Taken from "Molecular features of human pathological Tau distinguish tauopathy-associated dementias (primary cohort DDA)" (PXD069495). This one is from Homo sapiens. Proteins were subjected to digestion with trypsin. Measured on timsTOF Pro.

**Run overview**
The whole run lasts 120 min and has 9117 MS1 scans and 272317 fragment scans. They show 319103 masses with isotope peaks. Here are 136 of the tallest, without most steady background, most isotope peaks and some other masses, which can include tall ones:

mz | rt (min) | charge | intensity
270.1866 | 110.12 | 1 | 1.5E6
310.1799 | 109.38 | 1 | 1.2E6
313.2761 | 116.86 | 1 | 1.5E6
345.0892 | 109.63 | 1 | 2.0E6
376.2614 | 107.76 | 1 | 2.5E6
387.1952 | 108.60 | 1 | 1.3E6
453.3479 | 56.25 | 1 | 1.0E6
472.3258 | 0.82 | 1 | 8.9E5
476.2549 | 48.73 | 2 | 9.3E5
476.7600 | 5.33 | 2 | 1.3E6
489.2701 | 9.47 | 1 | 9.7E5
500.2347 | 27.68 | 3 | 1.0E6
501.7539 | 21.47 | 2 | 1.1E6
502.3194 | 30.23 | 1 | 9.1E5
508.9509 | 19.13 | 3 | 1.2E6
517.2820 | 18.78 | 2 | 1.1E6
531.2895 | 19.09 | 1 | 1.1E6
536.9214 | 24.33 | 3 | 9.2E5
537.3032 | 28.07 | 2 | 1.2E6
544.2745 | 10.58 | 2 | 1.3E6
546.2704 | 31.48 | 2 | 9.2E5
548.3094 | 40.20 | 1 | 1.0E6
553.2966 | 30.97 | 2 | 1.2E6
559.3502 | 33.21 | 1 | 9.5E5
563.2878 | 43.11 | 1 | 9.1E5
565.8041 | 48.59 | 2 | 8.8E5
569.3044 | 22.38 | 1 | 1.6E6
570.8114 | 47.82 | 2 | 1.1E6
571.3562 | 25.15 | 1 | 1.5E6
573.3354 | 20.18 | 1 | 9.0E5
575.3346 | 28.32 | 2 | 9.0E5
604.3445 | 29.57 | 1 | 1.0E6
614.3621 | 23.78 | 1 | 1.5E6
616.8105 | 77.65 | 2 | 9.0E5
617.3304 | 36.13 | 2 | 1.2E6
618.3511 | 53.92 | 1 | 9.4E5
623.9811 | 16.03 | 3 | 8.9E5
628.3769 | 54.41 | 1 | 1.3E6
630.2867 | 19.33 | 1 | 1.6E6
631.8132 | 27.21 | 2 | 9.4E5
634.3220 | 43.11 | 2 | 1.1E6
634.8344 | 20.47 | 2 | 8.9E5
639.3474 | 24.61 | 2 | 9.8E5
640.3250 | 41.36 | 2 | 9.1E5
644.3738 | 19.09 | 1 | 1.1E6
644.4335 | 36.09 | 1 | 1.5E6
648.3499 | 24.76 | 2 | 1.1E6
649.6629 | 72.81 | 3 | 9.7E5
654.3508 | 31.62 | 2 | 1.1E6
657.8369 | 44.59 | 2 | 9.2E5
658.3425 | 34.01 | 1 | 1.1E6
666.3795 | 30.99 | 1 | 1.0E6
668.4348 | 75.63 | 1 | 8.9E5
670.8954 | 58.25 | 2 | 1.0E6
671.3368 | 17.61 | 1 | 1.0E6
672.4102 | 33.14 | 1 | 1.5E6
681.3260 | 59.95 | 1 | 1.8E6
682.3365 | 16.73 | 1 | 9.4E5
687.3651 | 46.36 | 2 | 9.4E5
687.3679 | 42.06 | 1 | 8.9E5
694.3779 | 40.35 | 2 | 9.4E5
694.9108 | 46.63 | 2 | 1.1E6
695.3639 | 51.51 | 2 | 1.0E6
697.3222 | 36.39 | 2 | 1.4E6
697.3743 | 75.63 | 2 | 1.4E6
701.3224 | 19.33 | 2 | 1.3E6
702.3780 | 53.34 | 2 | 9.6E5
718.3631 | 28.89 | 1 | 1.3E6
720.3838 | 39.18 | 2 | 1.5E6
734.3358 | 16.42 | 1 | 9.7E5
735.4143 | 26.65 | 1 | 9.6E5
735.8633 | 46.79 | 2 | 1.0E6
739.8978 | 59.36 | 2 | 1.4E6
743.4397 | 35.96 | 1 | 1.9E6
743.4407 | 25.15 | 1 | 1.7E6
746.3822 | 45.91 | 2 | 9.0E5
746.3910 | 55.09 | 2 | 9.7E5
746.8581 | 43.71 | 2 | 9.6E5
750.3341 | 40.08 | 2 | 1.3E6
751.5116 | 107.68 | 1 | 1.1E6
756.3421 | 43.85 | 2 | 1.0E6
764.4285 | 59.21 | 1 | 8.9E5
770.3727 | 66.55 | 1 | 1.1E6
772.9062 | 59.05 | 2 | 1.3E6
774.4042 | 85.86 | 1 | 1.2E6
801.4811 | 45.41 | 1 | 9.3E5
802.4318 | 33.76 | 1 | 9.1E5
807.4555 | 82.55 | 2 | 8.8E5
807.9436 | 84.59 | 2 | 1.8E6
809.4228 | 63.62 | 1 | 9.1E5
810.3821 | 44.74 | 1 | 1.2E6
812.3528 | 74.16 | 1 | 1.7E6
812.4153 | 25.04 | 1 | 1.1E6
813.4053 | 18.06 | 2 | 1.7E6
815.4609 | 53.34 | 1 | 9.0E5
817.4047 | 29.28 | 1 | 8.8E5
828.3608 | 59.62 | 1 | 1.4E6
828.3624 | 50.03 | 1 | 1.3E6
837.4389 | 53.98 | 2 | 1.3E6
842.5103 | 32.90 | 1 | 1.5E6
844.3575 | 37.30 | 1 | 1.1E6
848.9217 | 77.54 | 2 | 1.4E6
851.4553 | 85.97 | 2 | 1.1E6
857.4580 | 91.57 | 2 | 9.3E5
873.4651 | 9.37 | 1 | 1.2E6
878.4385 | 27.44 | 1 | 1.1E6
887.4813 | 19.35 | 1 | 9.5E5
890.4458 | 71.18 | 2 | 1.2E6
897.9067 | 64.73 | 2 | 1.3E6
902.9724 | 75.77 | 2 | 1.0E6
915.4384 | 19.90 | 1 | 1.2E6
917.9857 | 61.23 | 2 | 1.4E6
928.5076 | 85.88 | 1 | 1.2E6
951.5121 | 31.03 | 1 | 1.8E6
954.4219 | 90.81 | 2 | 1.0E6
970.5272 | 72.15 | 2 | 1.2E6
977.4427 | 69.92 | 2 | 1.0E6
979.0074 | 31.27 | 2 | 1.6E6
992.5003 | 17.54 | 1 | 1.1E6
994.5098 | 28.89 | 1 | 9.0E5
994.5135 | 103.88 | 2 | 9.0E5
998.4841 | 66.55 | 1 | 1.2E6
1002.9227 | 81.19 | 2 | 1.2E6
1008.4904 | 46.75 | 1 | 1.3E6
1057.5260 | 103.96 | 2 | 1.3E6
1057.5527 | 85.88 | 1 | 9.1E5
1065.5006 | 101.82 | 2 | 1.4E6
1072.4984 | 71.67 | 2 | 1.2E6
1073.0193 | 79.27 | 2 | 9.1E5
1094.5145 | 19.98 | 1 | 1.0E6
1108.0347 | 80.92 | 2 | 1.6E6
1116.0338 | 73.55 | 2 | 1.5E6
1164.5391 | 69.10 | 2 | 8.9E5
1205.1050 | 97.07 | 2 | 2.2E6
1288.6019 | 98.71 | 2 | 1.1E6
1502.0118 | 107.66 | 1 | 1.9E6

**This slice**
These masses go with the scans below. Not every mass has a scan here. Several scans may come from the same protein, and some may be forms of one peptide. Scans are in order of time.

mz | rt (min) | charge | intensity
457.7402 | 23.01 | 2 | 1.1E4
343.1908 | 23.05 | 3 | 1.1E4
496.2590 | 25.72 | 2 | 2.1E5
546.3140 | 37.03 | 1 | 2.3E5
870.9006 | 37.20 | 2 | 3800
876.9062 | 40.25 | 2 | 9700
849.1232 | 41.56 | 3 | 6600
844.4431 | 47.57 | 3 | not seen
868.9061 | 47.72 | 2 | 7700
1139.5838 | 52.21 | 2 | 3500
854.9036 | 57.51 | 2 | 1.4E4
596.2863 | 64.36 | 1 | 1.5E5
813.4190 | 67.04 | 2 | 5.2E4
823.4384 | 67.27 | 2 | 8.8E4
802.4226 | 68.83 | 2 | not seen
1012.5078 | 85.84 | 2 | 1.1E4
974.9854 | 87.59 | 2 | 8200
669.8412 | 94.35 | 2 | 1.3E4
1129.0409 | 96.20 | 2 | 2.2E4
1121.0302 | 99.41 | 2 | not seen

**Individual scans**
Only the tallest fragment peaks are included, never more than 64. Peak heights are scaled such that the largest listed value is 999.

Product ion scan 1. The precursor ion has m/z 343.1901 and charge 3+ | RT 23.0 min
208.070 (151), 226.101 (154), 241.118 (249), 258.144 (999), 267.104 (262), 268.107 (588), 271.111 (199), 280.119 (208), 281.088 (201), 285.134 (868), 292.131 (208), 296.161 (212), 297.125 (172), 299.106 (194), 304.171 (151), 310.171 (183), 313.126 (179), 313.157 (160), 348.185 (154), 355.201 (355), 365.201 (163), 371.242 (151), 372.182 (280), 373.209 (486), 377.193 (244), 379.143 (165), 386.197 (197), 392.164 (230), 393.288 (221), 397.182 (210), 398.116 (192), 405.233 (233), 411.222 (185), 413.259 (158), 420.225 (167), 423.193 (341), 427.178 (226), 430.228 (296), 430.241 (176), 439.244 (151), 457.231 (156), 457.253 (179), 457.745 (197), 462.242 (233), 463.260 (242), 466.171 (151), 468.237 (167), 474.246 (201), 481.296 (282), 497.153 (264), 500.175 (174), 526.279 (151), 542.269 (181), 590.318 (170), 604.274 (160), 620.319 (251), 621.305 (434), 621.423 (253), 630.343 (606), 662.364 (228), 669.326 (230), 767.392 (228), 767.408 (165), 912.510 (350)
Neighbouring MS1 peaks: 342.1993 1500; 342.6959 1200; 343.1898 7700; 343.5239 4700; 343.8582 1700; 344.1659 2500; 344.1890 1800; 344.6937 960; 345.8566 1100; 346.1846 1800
Candidate sequences:
* IFHSLGPEK 0.99
From: Synapsin-3 (SYN3, O14994)
Peak assignments: y3 373.209 | y4 430.228 | y6 630.343 | y7 767.408 | y8 2+ 457.745 | y2-H2O 258.144 | y3-H2O 355.201 | y5-NH3 526.279

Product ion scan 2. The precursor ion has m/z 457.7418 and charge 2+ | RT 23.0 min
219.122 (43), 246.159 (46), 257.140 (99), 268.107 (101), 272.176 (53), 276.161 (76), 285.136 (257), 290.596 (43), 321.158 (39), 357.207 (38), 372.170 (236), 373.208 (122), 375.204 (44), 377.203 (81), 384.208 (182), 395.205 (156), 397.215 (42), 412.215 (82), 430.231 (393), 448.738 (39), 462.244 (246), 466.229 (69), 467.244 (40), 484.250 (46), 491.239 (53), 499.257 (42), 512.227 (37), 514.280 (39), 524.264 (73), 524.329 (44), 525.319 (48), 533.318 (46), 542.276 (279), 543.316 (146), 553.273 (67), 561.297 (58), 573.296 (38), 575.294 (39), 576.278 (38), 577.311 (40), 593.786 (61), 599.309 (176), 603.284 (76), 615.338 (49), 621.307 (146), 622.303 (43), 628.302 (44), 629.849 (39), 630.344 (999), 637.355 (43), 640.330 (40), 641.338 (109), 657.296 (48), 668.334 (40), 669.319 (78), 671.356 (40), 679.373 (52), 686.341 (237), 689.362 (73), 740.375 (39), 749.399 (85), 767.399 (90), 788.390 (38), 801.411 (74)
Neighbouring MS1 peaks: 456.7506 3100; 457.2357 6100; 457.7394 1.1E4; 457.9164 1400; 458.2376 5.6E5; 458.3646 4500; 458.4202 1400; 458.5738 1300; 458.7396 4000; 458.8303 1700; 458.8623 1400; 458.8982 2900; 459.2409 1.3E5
Against scan 1, the neutral mass is about 113.08 Da lighter. Recurring here: that scan's y3, y4, y6 and y7.
Candidate sequences:
* FHSLGPEK 0.99
From: Synapsin-3 (SYN3, O14994)
Peak assignments: y2 276.161 | y3 373.208 | y4 430.231 | y5 543.316 | y6 630.344 | y7 767.399 | y7 2+ 384.208 | b2 285.136 | b3 372.170 | b5 542.276 | y4-H2O 412.215 | y7-H2O 749.399 | y7-H2O 2+ 375.204 | b4-H2O 467.244 | b5-H2O 524.264 | b6-H2O 621.307 | a2 257.140 | a5 514.280 | parent-H2O 2+ 448.738 | int. HSLG 395.205

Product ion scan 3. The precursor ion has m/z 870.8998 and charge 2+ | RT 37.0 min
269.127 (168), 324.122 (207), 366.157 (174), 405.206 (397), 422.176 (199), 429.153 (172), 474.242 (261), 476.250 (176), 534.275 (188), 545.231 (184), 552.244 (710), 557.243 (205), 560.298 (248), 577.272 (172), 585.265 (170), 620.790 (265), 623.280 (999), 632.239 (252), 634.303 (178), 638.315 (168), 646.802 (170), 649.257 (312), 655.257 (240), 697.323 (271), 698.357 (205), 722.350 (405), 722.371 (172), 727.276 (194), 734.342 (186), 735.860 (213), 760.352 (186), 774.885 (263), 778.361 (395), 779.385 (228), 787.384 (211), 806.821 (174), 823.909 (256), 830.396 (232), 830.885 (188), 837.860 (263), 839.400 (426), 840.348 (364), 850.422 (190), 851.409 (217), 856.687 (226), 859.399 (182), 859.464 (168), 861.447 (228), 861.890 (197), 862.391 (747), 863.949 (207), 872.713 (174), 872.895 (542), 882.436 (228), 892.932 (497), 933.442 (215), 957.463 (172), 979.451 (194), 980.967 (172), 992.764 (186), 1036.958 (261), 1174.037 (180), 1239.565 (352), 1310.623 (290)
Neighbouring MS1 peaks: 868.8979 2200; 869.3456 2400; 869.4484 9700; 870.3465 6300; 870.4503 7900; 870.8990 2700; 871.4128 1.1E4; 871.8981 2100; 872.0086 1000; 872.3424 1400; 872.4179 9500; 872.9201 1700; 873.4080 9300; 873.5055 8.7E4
Candidate sequences:
* ANTGSAM[Oxidation]LEQVAM[Oxidation]TER 0.99
From: Synapsin-3 (SYN3, O14994)
Peak assignments: y3 405.206 | y4 552.244 | y5 623.280 | y6 722.350 | y7 850.422 | y8 979.451 | y10 1239.565 | y11 1310.623 | y14 2+ 778.361 | b7 649.257 | y11-H2O 2+ 646.802 | b3-H2O 269.127 | b7-CH4SO 585.265 | b7-NH3 632.239 | parent-H2O 2+ 861.890 | parent-NH3 2+ 862.391

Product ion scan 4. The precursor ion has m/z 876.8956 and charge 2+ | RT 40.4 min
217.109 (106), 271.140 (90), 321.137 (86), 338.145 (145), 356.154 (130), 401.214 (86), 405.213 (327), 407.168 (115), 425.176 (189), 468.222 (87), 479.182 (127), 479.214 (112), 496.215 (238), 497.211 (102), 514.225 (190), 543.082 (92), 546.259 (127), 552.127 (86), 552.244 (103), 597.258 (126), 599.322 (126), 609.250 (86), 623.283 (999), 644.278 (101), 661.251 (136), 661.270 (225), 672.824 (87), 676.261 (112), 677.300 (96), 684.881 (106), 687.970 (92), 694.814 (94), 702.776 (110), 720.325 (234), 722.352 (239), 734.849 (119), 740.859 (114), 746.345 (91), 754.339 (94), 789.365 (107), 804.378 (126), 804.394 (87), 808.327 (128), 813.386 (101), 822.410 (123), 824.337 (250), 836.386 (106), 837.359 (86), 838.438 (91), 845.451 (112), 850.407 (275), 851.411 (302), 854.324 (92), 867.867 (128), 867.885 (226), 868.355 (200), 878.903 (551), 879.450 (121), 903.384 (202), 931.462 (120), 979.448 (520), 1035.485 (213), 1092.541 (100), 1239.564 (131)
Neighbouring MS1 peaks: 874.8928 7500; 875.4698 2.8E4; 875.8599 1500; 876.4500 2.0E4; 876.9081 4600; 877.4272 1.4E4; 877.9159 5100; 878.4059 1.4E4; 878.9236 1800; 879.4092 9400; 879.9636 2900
Candidate sequences:
* [Formyl]-ANTGSAMLEQVAM[Oxidation]TER 0.30
From: Synapsin-3 (SYN3, O14994), if the peptide is right
Peak assignments: y3 405.213 | y4 552.244 | y5 623.283 | y6 722.352 | y7 850.407 | y8 979.448 | y9 1092.541 | b7 661.270 | b9 903.384 | parent-H2O 2+ 867.885

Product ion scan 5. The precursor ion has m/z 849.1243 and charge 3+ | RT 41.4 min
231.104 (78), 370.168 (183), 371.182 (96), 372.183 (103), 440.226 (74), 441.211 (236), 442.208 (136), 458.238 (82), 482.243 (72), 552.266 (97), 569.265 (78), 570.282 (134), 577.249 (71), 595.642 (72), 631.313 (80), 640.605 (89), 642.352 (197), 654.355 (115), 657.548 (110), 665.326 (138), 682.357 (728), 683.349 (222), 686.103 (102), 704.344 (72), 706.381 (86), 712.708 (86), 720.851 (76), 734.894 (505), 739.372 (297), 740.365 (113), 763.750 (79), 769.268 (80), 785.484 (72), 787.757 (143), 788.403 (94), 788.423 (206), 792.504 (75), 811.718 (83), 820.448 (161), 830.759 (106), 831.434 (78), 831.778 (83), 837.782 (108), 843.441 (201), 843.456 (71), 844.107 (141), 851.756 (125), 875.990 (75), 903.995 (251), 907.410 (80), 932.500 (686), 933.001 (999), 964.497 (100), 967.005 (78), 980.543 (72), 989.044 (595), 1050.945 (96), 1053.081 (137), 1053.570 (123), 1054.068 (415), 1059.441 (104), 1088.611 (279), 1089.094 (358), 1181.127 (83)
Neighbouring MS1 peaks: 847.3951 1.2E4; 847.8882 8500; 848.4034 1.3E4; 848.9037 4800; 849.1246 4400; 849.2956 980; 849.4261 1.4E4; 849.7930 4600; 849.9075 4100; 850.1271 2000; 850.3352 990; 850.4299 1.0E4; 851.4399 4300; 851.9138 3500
Candidate sequences:
* SPGQAQLGPQLGQPQPRPPPQGGPR 0.90
From: Synapsin-3 (SYN3, O14994)
Peak assignments: y12 2+ 642.352 | y13 2+ 706.381 | y14 2+ 734.894 | y17 2+ 903.995 | y18 2+ 932.500 | y19 2+ 989.044 | y20 2+ 1053.081 | y21 2+ 1088.611 | y23 2+ 1181.127 | y23 3+ 787.757 | b4 370.168 | b5 441.211 | b6 569.265 | b7 682.357 | b8 739.372 | b10 964.497 | y8-NH3 788.403 | y19-NH3 2+ 980.543 | b7-NH3 665.326 | a7 654.355 | parent-NH3 3+ 843.441 | y18 2+ isotope 933.001

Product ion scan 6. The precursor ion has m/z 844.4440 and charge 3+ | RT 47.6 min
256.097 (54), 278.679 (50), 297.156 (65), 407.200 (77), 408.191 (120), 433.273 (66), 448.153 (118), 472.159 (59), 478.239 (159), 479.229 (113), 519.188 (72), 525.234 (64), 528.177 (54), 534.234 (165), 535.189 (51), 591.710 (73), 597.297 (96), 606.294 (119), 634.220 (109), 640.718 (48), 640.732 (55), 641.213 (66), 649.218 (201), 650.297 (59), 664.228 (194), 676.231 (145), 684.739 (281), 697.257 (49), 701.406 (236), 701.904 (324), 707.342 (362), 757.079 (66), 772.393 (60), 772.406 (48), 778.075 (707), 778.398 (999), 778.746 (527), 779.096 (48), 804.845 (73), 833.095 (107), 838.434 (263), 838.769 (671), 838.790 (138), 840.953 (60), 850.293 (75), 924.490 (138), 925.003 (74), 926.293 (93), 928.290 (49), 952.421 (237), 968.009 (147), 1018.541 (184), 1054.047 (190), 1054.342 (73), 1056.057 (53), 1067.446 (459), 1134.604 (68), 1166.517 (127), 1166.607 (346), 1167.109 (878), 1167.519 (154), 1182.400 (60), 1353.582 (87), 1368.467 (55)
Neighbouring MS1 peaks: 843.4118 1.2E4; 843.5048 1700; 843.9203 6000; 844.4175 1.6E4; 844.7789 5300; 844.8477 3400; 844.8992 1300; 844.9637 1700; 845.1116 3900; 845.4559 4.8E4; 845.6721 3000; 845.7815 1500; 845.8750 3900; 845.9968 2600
Candidate sequences:
* QAPQATSGLM[Oxidation]EPPGPSTPIVQRPR 0.90
From: Synapsin-3 (SYN3, O14994)
Peak assignments: y7 2+ 433.273 | y13 2+ 701.406 | y17 2+ 924.490 | y18 2+ 968.009 | y19 2+ 1018.541 | y20 2+ 1054.047 | y22 2+ 1166.607 | y22 3+ 778.075 | b3 297.156 | b6 597.297 | y22-CH4SO 2+ 1134.604 | b4-H2O 407.200 | b4-NH3 408.191 | b5-H2O 478.239 | b5-NH3 479.229 | parent-H2O 3+ 838.434 | parent-NH3 3+ 838.769 | y13 2+ isotope 701.904 | y22 2+ isotope 1167.109
Probable second peptide in the scan: NADM[Oxidation]SEDM[Oxidation]QQDAVDC[Propionamide]ATQAMEK (3+), giving b4 448.153 | y5 606.294 | b6 664.228 | y6 707.342 | y8 952.421 | b9 1054.342 | y9 1067.446 | y10 1166.517 | b10 1182.400 | b12 1368.467

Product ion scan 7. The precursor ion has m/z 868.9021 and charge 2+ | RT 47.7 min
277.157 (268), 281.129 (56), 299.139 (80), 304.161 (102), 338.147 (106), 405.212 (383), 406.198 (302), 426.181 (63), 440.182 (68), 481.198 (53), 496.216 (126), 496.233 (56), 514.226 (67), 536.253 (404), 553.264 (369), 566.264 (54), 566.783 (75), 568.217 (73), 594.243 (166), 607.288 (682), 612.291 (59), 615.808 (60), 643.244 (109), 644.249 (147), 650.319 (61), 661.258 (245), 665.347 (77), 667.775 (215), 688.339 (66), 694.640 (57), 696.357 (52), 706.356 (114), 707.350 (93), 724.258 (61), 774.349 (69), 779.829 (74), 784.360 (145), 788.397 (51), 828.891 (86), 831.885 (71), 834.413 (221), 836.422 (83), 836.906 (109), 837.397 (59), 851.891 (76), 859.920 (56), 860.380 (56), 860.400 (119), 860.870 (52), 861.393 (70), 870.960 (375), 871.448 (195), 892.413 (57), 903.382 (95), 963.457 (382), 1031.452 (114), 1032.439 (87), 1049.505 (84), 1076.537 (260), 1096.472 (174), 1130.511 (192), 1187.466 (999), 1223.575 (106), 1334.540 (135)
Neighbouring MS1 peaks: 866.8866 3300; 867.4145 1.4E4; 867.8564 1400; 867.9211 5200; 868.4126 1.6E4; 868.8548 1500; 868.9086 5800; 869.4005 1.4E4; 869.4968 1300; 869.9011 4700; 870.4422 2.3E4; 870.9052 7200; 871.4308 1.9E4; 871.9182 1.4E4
Candidate sequences:
* ANTGS[Formyl]AMLEQVAMTER 0.25
* [Formyl]-ANTGSAMLEQVAMTER 0.20
* ANT[Formyl]GSAMLEQVAMTER 0.05
The doubt is over which residue is modified.
From: Synapsin-3 (SYN3, O14994), if the peptide is right
Peak assignments (first sequence): y2 304.161 | y3 405.212 | y4 536.253 | y5 607.288 | y6 706.356 | y7 834.413 | y8 963.457 | y9 1076.537 | b7 661.258 | b8 774.349 | b9 903.382 | b10 1031.452 | b11 1130.511 | y6-H2O 688.339 | b7-H2O 643.244 | parent-NH3 2+ 860.380

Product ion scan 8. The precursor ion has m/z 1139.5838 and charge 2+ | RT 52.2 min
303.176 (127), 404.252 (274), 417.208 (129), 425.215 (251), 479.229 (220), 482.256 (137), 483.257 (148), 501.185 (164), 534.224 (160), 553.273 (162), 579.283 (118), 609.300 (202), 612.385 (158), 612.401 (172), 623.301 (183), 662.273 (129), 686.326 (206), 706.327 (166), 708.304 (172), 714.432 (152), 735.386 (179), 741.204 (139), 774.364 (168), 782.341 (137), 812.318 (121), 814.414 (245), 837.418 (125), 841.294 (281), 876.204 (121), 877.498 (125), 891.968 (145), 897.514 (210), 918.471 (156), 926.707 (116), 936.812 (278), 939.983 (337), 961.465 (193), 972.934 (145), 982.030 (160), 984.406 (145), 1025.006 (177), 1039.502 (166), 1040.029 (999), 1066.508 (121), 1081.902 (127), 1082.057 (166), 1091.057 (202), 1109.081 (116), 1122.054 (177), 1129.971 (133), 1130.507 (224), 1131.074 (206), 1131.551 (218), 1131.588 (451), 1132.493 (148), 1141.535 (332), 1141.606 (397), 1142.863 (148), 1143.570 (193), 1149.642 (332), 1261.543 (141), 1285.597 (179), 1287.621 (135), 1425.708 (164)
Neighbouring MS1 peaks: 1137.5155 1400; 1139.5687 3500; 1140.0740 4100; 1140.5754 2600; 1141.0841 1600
Candidate sequences:
* QAPQATSGLM[Oxidation]EPPGPSTPIVQR 0.60
From: Synapsin-3 (SYN3, O14994), if the peptide is right
Peak assignments: y2 303.176 | y5 612.385 | y8 897.514 | y17 2+ 891.968 | y20 2+ 1040.029 | b4 425.215 | b11 1130.507 | y18-H2O 2+ 918.471 | b5-NH3 479.229 | b6-H2O 579.283 | b9-NH3 837.418 | b11-CH4SO 1066.508 | parent-NH3 2+ 1131.074

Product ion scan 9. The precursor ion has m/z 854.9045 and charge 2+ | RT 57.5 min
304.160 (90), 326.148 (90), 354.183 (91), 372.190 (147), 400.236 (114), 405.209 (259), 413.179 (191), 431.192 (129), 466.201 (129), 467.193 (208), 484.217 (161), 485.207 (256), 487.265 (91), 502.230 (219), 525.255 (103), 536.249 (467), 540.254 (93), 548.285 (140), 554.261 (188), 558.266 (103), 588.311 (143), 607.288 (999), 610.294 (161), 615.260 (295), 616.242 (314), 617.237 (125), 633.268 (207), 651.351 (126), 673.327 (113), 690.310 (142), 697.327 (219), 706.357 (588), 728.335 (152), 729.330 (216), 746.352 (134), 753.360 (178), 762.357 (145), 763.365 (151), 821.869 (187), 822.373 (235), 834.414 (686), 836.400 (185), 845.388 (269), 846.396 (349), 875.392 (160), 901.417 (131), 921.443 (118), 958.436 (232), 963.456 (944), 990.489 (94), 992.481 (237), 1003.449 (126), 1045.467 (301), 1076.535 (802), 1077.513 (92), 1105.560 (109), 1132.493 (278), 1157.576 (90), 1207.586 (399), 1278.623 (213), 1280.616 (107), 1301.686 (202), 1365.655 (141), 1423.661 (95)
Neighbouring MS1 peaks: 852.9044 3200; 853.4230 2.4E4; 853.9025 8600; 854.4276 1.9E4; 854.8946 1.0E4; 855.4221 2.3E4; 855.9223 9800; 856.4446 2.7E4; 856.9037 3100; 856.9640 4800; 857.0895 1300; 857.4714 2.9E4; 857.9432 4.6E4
Relative to scan 3, this peptide measures about 31.99 Da lighter. Recurring here: that scan's y3. Shifted by that mass, divided by the ion's charge: scan 3's y10 to 1207.586, y11 to 1278.623, y14 2+ to 762.357.
Candidate sequences:
* ANTGSAMLEQVAMTER 0.99
From: Synapsin-3 (SYN3, O14994)
Peak assignments: y2 304.160 | y3 405.209 | y4 536.249 | y5 607.288 | y6 706.357 | y7 834.414 | y8 963.456 | y9 1076.535 | y10 1207.586 | y11 1278.623 | y12 1365.655 | y14 2+ 762.357 | b5 431.192 | b6 502.230 | b7 633.268 | b8 746.352 | b9 875.392 | b10 1003.449 | y14-H2O 2+ 753.360 | b4-H2O 326.148 | b5-H2O 413.179 | b6-H2O 484.217 | b6-NH3 485.207 | b7-H2O 615.260 | b7-NH3 616.242 | b8-H2O 728.335 | b8-NH3 729.330 | parent-NH3 2+ 846.396
Probable second peptide in the scan: GSLGGGFSSGGFSGGSFSR (2+), giving b5 372.190 | y6 610.294 | y7 697.327 | y9 901.417 | y10 958.436 | y11 1045.467

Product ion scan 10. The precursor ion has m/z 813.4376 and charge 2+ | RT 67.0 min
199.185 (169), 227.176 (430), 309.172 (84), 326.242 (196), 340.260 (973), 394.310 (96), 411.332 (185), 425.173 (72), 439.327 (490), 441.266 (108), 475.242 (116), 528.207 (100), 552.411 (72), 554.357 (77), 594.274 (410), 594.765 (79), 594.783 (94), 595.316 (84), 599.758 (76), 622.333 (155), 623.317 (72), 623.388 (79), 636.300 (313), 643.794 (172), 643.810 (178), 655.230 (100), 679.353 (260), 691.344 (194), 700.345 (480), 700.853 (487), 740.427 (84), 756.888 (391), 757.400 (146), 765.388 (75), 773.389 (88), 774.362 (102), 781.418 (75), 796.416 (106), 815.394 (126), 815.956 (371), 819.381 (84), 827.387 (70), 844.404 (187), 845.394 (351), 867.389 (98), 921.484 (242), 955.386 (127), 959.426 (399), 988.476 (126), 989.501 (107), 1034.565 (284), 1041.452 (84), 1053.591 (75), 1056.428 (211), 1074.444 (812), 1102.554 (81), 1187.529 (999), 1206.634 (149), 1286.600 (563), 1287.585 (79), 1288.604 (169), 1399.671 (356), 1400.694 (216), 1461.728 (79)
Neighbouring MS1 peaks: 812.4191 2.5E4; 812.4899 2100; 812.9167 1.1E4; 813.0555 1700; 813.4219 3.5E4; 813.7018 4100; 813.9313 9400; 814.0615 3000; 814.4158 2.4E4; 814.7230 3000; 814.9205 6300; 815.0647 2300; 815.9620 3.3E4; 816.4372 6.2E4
Candidate sequences:
* ILLVIDDAHTDWSK 0.99
From: Synapsin-3 (SYN3, O14994)
Peak assignments: y5 636.300 | y7 844.404 | y8 959.426 | y9 1074.444 | y10 1187.529 | y10 2+ 594.274 | y11 1286.600 | y11 2+ 643.810 | y12 1399.671 | y12 2+ 700.345 | y13 2+ 756.888 | b2 227.176 | b3 340.260 | b4 439.327 | b5 552.411 | b11 1206.634 | y9-H2O 1056.428 | y12-H2O 2+ 691.344 | b13-H2O 1461.728 | a4 411.332 | int. LLV 326.242 | y12 2+ isotope 700.853

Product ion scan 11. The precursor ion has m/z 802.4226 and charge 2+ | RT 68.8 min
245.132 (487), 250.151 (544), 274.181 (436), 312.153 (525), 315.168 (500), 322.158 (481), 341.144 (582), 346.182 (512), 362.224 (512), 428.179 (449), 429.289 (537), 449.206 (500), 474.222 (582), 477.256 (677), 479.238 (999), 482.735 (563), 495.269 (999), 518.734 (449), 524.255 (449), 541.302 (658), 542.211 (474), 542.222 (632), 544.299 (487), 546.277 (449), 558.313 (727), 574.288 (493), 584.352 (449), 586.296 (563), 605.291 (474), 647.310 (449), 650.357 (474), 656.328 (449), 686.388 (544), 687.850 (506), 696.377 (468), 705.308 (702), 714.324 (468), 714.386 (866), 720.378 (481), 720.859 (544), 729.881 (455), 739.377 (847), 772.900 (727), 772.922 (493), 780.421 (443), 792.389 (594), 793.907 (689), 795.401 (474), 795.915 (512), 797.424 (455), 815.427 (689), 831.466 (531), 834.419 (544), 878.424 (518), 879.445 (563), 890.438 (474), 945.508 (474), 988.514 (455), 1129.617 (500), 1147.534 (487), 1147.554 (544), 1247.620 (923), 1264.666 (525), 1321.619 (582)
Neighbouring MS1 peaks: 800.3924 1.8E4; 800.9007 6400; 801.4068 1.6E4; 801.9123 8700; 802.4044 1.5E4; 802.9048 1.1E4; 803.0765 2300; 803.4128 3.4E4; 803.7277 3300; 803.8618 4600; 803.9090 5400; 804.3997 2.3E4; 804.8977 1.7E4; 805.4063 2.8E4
Candidate sequences: unassigned

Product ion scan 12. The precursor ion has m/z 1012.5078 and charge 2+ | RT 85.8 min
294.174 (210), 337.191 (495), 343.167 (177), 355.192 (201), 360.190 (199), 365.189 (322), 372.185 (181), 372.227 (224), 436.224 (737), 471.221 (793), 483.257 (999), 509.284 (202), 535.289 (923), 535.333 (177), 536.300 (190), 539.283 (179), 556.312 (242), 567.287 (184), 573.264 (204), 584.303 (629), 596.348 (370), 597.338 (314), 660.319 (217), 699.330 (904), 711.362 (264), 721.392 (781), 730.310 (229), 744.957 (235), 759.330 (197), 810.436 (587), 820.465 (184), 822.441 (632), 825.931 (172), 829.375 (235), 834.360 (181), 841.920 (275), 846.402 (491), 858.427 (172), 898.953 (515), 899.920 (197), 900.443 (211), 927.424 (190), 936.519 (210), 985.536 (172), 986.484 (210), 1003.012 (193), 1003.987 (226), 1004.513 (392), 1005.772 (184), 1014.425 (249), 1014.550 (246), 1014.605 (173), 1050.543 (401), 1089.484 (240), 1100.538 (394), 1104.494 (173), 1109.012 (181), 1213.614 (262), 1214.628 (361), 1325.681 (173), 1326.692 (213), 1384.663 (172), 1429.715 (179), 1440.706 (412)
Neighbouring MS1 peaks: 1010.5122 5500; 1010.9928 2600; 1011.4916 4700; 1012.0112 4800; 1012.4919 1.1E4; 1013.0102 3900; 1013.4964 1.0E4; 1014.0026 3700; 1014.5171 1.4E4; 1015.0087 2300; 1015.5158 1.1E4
Candidate sequences:
* VENQLDFQDITSVVAM[Oxidation]AK 0.99
From: Synapsin-3 (SYN3, O14994)
Peak assignments: y3 365.189 | y4 436.224 | y5 535.289 | y7 721.392 | y8 822.441 | y10 1050.543 | y12 1325.681 | y13 1440.706 | b3 343.167 | b4 471.221 | b5 584.303 | b6 699.330 | b7 846.402 | b9 1089.484 | y4-CH4SO 372.227 | b5-NH3 567.287 | b7-NH3 829.375 | a5 556.312 | parent-NH3 2+ 1003.987 | y12 isotope 1326.692

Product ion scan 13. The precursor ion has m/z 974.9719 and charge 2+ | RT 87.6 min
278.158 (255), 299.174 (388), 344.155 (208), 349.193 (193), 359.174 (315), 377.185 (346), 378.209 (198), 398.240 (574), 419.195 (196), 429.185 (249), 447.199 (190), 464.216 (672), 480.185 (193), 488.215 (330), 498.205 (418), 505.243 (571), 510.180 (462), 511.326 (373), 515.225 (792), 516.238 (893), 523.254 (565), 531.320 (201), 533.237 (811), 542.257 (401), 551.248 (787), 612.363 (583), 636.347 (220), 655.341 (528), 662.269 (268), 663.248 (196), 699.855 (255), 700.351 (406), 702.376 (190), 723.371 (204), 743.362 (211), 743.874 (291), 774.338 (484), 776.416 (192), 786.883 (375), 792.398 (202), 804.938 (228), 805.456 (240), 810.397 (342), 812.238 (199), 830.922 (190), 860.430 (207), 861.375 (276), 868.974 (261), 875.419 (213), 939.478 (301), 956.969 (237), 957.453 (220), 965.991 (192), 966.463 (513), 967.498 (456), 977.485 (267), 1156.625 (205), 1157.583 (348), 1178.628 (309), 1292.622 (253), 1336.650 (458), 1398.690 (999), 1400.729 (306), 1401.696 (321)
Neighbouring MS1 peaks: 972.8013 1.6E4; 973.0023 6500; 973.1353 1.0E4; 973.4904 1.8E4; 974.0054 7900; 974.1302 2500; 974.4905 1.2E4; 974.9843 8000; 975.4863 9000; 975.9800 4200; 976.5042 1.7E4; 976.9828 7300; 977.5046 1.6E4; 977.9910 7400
Candidate sequences:
* AASFSSPGSSLFSSLSSAMK 0.99
From: Synapsin-3 (SYN3, O14994)
Peak assignments: y2 278.158 | y3 349.193 | y5 523.254 | y6 636.347 | y7 723.371 | y8 810.397 | y9 957.453 | y11 1157.583 | y14 1398.690 | y14 2+ 699.855 | y15 2+ 743.362 | y16 2+ 786.883 | y17 2+ 860.430 | b4 377.185 | b5 464.216 | b6 551.248 | y4-NH3 419.195 | y5-H2O 505.243 | y8-H2O 792.398 | y9-H2O 939.478 | b4-H2O 359.174 | b6-H2O 533.237 | b9-H2O 774.338 | b10-H2O 861.375 | parent-NH3 2+ 966.463 | y14 2+ isotope 700.351

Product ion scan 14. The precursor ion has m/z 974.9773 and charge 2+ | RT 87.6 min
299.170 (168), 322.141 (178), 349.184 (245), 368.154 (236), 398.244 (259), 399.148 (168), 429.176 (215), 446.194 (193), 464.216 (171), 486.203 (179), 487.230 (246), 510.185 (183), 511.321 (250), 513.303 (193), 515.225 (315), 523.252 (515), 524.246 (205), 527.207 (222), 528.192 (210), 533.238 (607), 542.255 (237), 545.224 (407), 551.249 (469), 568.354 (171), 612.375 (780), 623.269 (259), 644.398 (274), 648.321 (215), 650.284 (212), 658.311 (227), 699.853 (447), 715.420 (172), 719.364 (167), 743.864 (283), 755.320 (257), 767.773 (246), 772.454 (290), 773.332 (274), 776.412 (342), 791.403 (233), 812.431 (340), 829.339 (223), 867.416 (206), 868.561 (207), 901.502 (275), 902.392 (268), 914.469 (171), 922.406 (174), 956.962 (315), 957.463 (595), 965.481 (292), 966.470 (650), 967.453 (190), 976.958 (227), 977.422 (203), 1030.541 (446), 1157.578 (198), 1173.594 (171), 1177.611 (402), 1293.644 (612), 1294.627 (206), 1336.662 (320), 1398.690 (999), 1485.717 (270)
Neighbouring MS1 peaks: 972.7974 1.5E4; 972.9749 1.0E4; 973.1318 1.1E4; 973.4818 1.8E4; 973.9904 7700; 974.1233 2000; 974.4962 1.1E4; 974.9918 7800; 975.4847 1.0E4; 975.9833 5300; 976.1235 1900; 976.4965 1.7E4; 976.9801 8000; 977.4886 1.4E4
Same precursor as scan 13 and at about the same time. Shared peaks include that scan's b5, b6, y3, y5, y9, y11, y14 and y14 2+.
Candidate sequences:
* AASFSSPGSSLFSSLSSAMK 0.80
From: Synapsin-3 (SYN3, O14994), if the peptide is right
Peak assignments: y3 349.184 | y5 523.252 | y9 957.463 | y11 1157.578 | y14 1398.690 | y14 2+ 699.853 | y15 1485.717 | b5 464.216 | b6 551.249 | b6-H2O 533.238 | parent-NH3 2+ 966.470 | int. SFS 322.141

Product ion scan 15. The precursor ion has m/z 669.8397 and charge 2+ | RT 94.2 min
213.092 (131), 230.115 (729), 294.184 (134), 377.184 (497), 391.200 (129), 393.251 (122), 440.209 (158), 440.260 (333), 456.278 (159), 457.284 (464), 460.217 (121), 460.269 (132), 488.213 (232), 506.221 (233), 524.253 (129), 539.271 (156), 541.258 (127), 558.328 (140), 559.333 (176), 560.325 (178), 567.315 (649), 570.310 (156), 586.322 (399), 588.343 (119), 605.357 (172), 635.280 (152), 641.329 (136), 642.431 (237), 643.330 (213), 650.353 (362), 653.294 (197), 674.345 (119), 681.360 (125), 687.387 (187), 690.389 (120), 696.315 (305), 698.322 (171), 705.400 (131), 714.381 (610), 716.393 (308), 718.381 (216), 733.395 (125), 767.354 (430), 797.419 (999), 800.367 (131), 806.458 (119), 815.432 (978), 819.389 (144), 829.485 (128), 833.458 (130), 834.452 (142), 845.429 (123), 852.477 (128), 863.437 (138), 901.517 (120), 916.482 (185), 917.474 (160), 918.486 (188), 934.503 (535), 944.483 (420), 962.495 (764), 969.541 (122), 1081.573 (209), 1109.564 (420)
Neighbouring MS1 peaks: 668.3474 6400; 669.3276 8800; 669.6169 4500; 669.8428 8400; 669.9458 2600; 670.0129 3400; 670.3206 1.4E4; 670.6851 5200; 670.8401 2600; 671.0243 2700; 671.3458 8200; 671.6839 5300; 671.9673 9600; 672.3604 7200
Candidate sequences:
* FPLVEQTFFPN 0.98
From: Synapsin-3 (SYN3, O14994)
Peak assignments: y2 230.115 | y3 377.184 | y4 524.253 | b4 457.284 | b5 586.322 | b6 714.381 | b7 815.432 | b8 962.495 | b9 1109.564 | b7-H2O 797.419 | b8-H2O 944.483 | a5 558.328 | a8 934.503 | a9 1081.573 | int. PLVEQ 567.315

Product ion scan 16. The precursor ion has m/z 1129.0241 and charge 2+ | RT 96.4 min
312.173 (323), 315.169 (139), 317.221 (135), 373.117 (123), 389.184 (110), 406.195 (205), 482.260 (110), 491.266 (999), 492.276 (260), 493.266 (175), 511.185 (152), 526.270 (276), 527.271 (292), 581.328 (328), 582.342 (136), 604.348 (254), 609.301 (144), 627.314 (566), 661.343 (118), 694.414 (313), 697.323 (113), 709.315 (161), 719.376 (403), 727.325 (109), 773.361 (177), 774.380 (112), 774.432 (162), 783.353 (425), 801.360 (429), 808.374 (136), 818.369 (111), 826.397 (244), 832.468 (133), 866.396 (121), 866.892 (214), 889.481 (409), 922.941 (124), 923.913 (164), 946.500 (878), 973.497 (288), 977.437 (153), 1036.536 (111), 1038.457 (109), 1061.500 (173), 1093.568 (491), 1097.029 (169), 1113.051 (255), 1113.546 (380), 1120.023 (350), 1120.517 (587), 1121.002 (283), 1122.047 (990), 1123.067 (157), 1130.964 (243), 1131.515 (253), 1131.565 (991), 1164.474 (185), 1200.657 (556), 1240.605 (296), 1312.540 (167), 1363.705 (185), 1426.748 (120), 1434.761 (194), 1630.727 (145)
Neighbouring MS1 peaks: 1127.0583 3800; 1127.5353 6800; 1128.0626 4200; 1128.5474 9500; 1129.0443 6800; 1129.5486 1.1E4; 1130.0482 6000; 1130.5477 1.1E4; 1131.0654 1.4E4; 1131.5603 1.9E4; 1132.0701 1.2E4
Candidate sequences:
* [Delta:H(2)C(2)]-LWVDSC[Propionamide]SEM[Oxidation]FGGLDIC[Propionamide]AVK 0.80
From: Synapsin-3 (SYN3, O14994), if the peptide is right
Peak assignments: y3 317.221 | y4 491.266 | y5 604.348 | y6 719.376 | y8 889.481 | y9 946.500 | y10 1093.568 | y11 1240.605 | y14 1630.727 | b5 627.314 | b6 801.360 | b9 1164.474 | b5-H2O 609.301 | b6-H2O 783.353 | a6 773.361 | parent-H2O 2+ 1120.023 | parent-NH3 2+ 1120.517 | int. SEM[Oxidation]F 511.185

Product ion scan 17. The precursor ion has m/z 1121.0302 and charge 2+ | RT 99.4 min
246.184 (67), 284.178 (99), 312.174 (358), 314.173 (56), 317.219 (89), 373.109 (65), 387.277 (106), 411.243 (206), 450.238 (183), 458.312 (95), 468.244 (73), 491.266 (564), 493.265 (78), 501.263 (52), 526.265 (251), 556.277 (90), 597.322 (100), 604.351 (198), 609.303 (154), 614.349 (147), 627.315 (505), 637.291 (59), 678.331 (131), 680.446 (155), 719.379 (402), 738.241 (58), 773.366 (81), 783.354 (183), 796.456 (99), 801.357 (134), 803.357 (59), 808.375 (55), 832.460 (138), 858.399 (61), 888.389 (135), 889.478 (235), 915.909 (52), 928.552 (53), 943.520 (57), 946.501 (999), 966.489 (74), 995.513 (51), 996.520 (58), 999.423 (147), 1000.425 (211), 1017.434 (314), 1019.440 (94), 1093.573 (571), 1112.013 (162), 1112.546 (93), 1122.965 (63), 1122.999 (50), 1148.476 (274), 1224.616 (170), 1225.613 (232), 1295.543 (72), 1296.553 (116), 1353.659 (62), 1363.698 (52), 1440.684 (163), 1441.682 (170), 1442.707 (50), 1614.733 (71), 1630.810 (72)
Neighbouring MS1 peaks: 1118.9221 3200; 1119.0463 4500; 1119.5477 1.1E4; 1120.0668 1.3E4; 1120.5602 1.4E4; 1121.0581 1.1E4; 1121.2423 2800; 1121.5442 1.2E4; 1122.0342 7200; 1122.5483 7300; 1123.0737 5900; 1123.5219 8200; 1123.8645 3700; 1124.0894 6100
Candidate sequences:
* [Delta:H(2)C(2)]-LWVDSC[Propionamide]SEMFGGLDIC[Propionamide]AVK 0.90
From: Synapsin-3 (SYN3, O14994)
Peak assignments: y2 246.184 | y3 317.219 | y4 491.266 | y5 604.351 | y6 719.379 | y7 832.460 | y8 889.478 | y9 946.501 | y10 1093.573 | y11 1224.616 | y12 1353.659 | y13 1440.684 | y14 1614.733 | b5 627.315 | b6 801.357 | b7 888.389 | b8 1017.434 | b9 1148.476 | b10 1295.543 | b5-H2O 609.303 | b6-H2O 783.354 | b8-H2O 999.423 | a6 773.366 | parent-H2O 2+ 1112.013 | y11 isotope 1225.613 | y13 isotope 1441.682

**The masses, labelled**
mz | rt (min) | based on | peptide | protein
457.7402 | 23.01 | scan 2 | FHSLGPEK | SYN3
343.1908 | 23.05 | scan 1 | IFHSLGPEK | SYN3
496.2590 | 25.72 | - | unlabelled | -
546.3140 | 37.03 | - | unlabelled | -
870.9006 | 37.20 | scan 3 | ANTGSAM[Oxidation]LEQVAM[Oxidation]TER | SYN3
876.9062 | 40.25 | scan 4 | [Formyl]-ANTGSAMLEQVAM[Oxidation]TER (only a guess) | SYN3, if the peptide is right
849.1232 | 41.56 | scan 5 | SPGQAQLGPQLGQPQPRPPPQGGPR | SYN3
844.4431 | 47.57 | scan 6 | QAPQATSGLM[Oxidation]EPPGPSTPIVQRPR | SYN3
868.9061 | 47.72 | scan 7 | ANTGS[Formyl]AMLEQVAMTER (only a guess) | SYN3, if the peptide is right
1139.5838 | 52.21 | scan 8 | QAPQATSGLM[Oxidation]EPPGPSTPIVQR (uncertain) | SYN3, if the peptide is right
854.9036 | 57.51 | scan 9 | ANTGSAMLEQVAMTER | SYN3
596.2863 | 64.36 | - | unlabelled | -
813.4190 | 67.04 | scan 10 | ILLVIDDAHTDWSK | SYN3
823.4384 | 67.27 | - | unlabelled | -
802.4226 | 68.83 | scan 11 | unlabelled | -
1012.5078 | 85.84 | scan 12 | VENQLDFQDITSVVAM[Oxidation]AK | SYN3
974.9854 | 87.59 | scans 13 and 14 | AASFSSPGSSLFSSLSSAMK | SYN3
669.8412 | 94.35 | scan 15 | FPLVEQTFFPN | SYN3
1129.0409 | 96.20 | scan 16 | [Delta:H(2)C(2)]-LWVDSC[Propionamide]SEM[Oxidation]FGGLDIC[Propionamide]AVK (uncertain) | SYN3, if the peptide is right
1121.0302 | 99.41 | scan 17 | [Delta:H(2)C(2)]-LWVDSC[Propionamide]SEMFGGLDIC[Propionamide]AVK | SYN3

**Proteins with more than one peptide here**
- Scans 1, 2, 3, 5, 6, 9, 10, 12, 13, 15 and 17: 10 peptides of Synapsin-3 (SYN3, O14994). These scans cover residues 49-106, 214-233, 261-278, 316-331, 334-352 and 419-443 of its 580 residues. Scans 4, 7, 8, 14 and 16 may belong here too.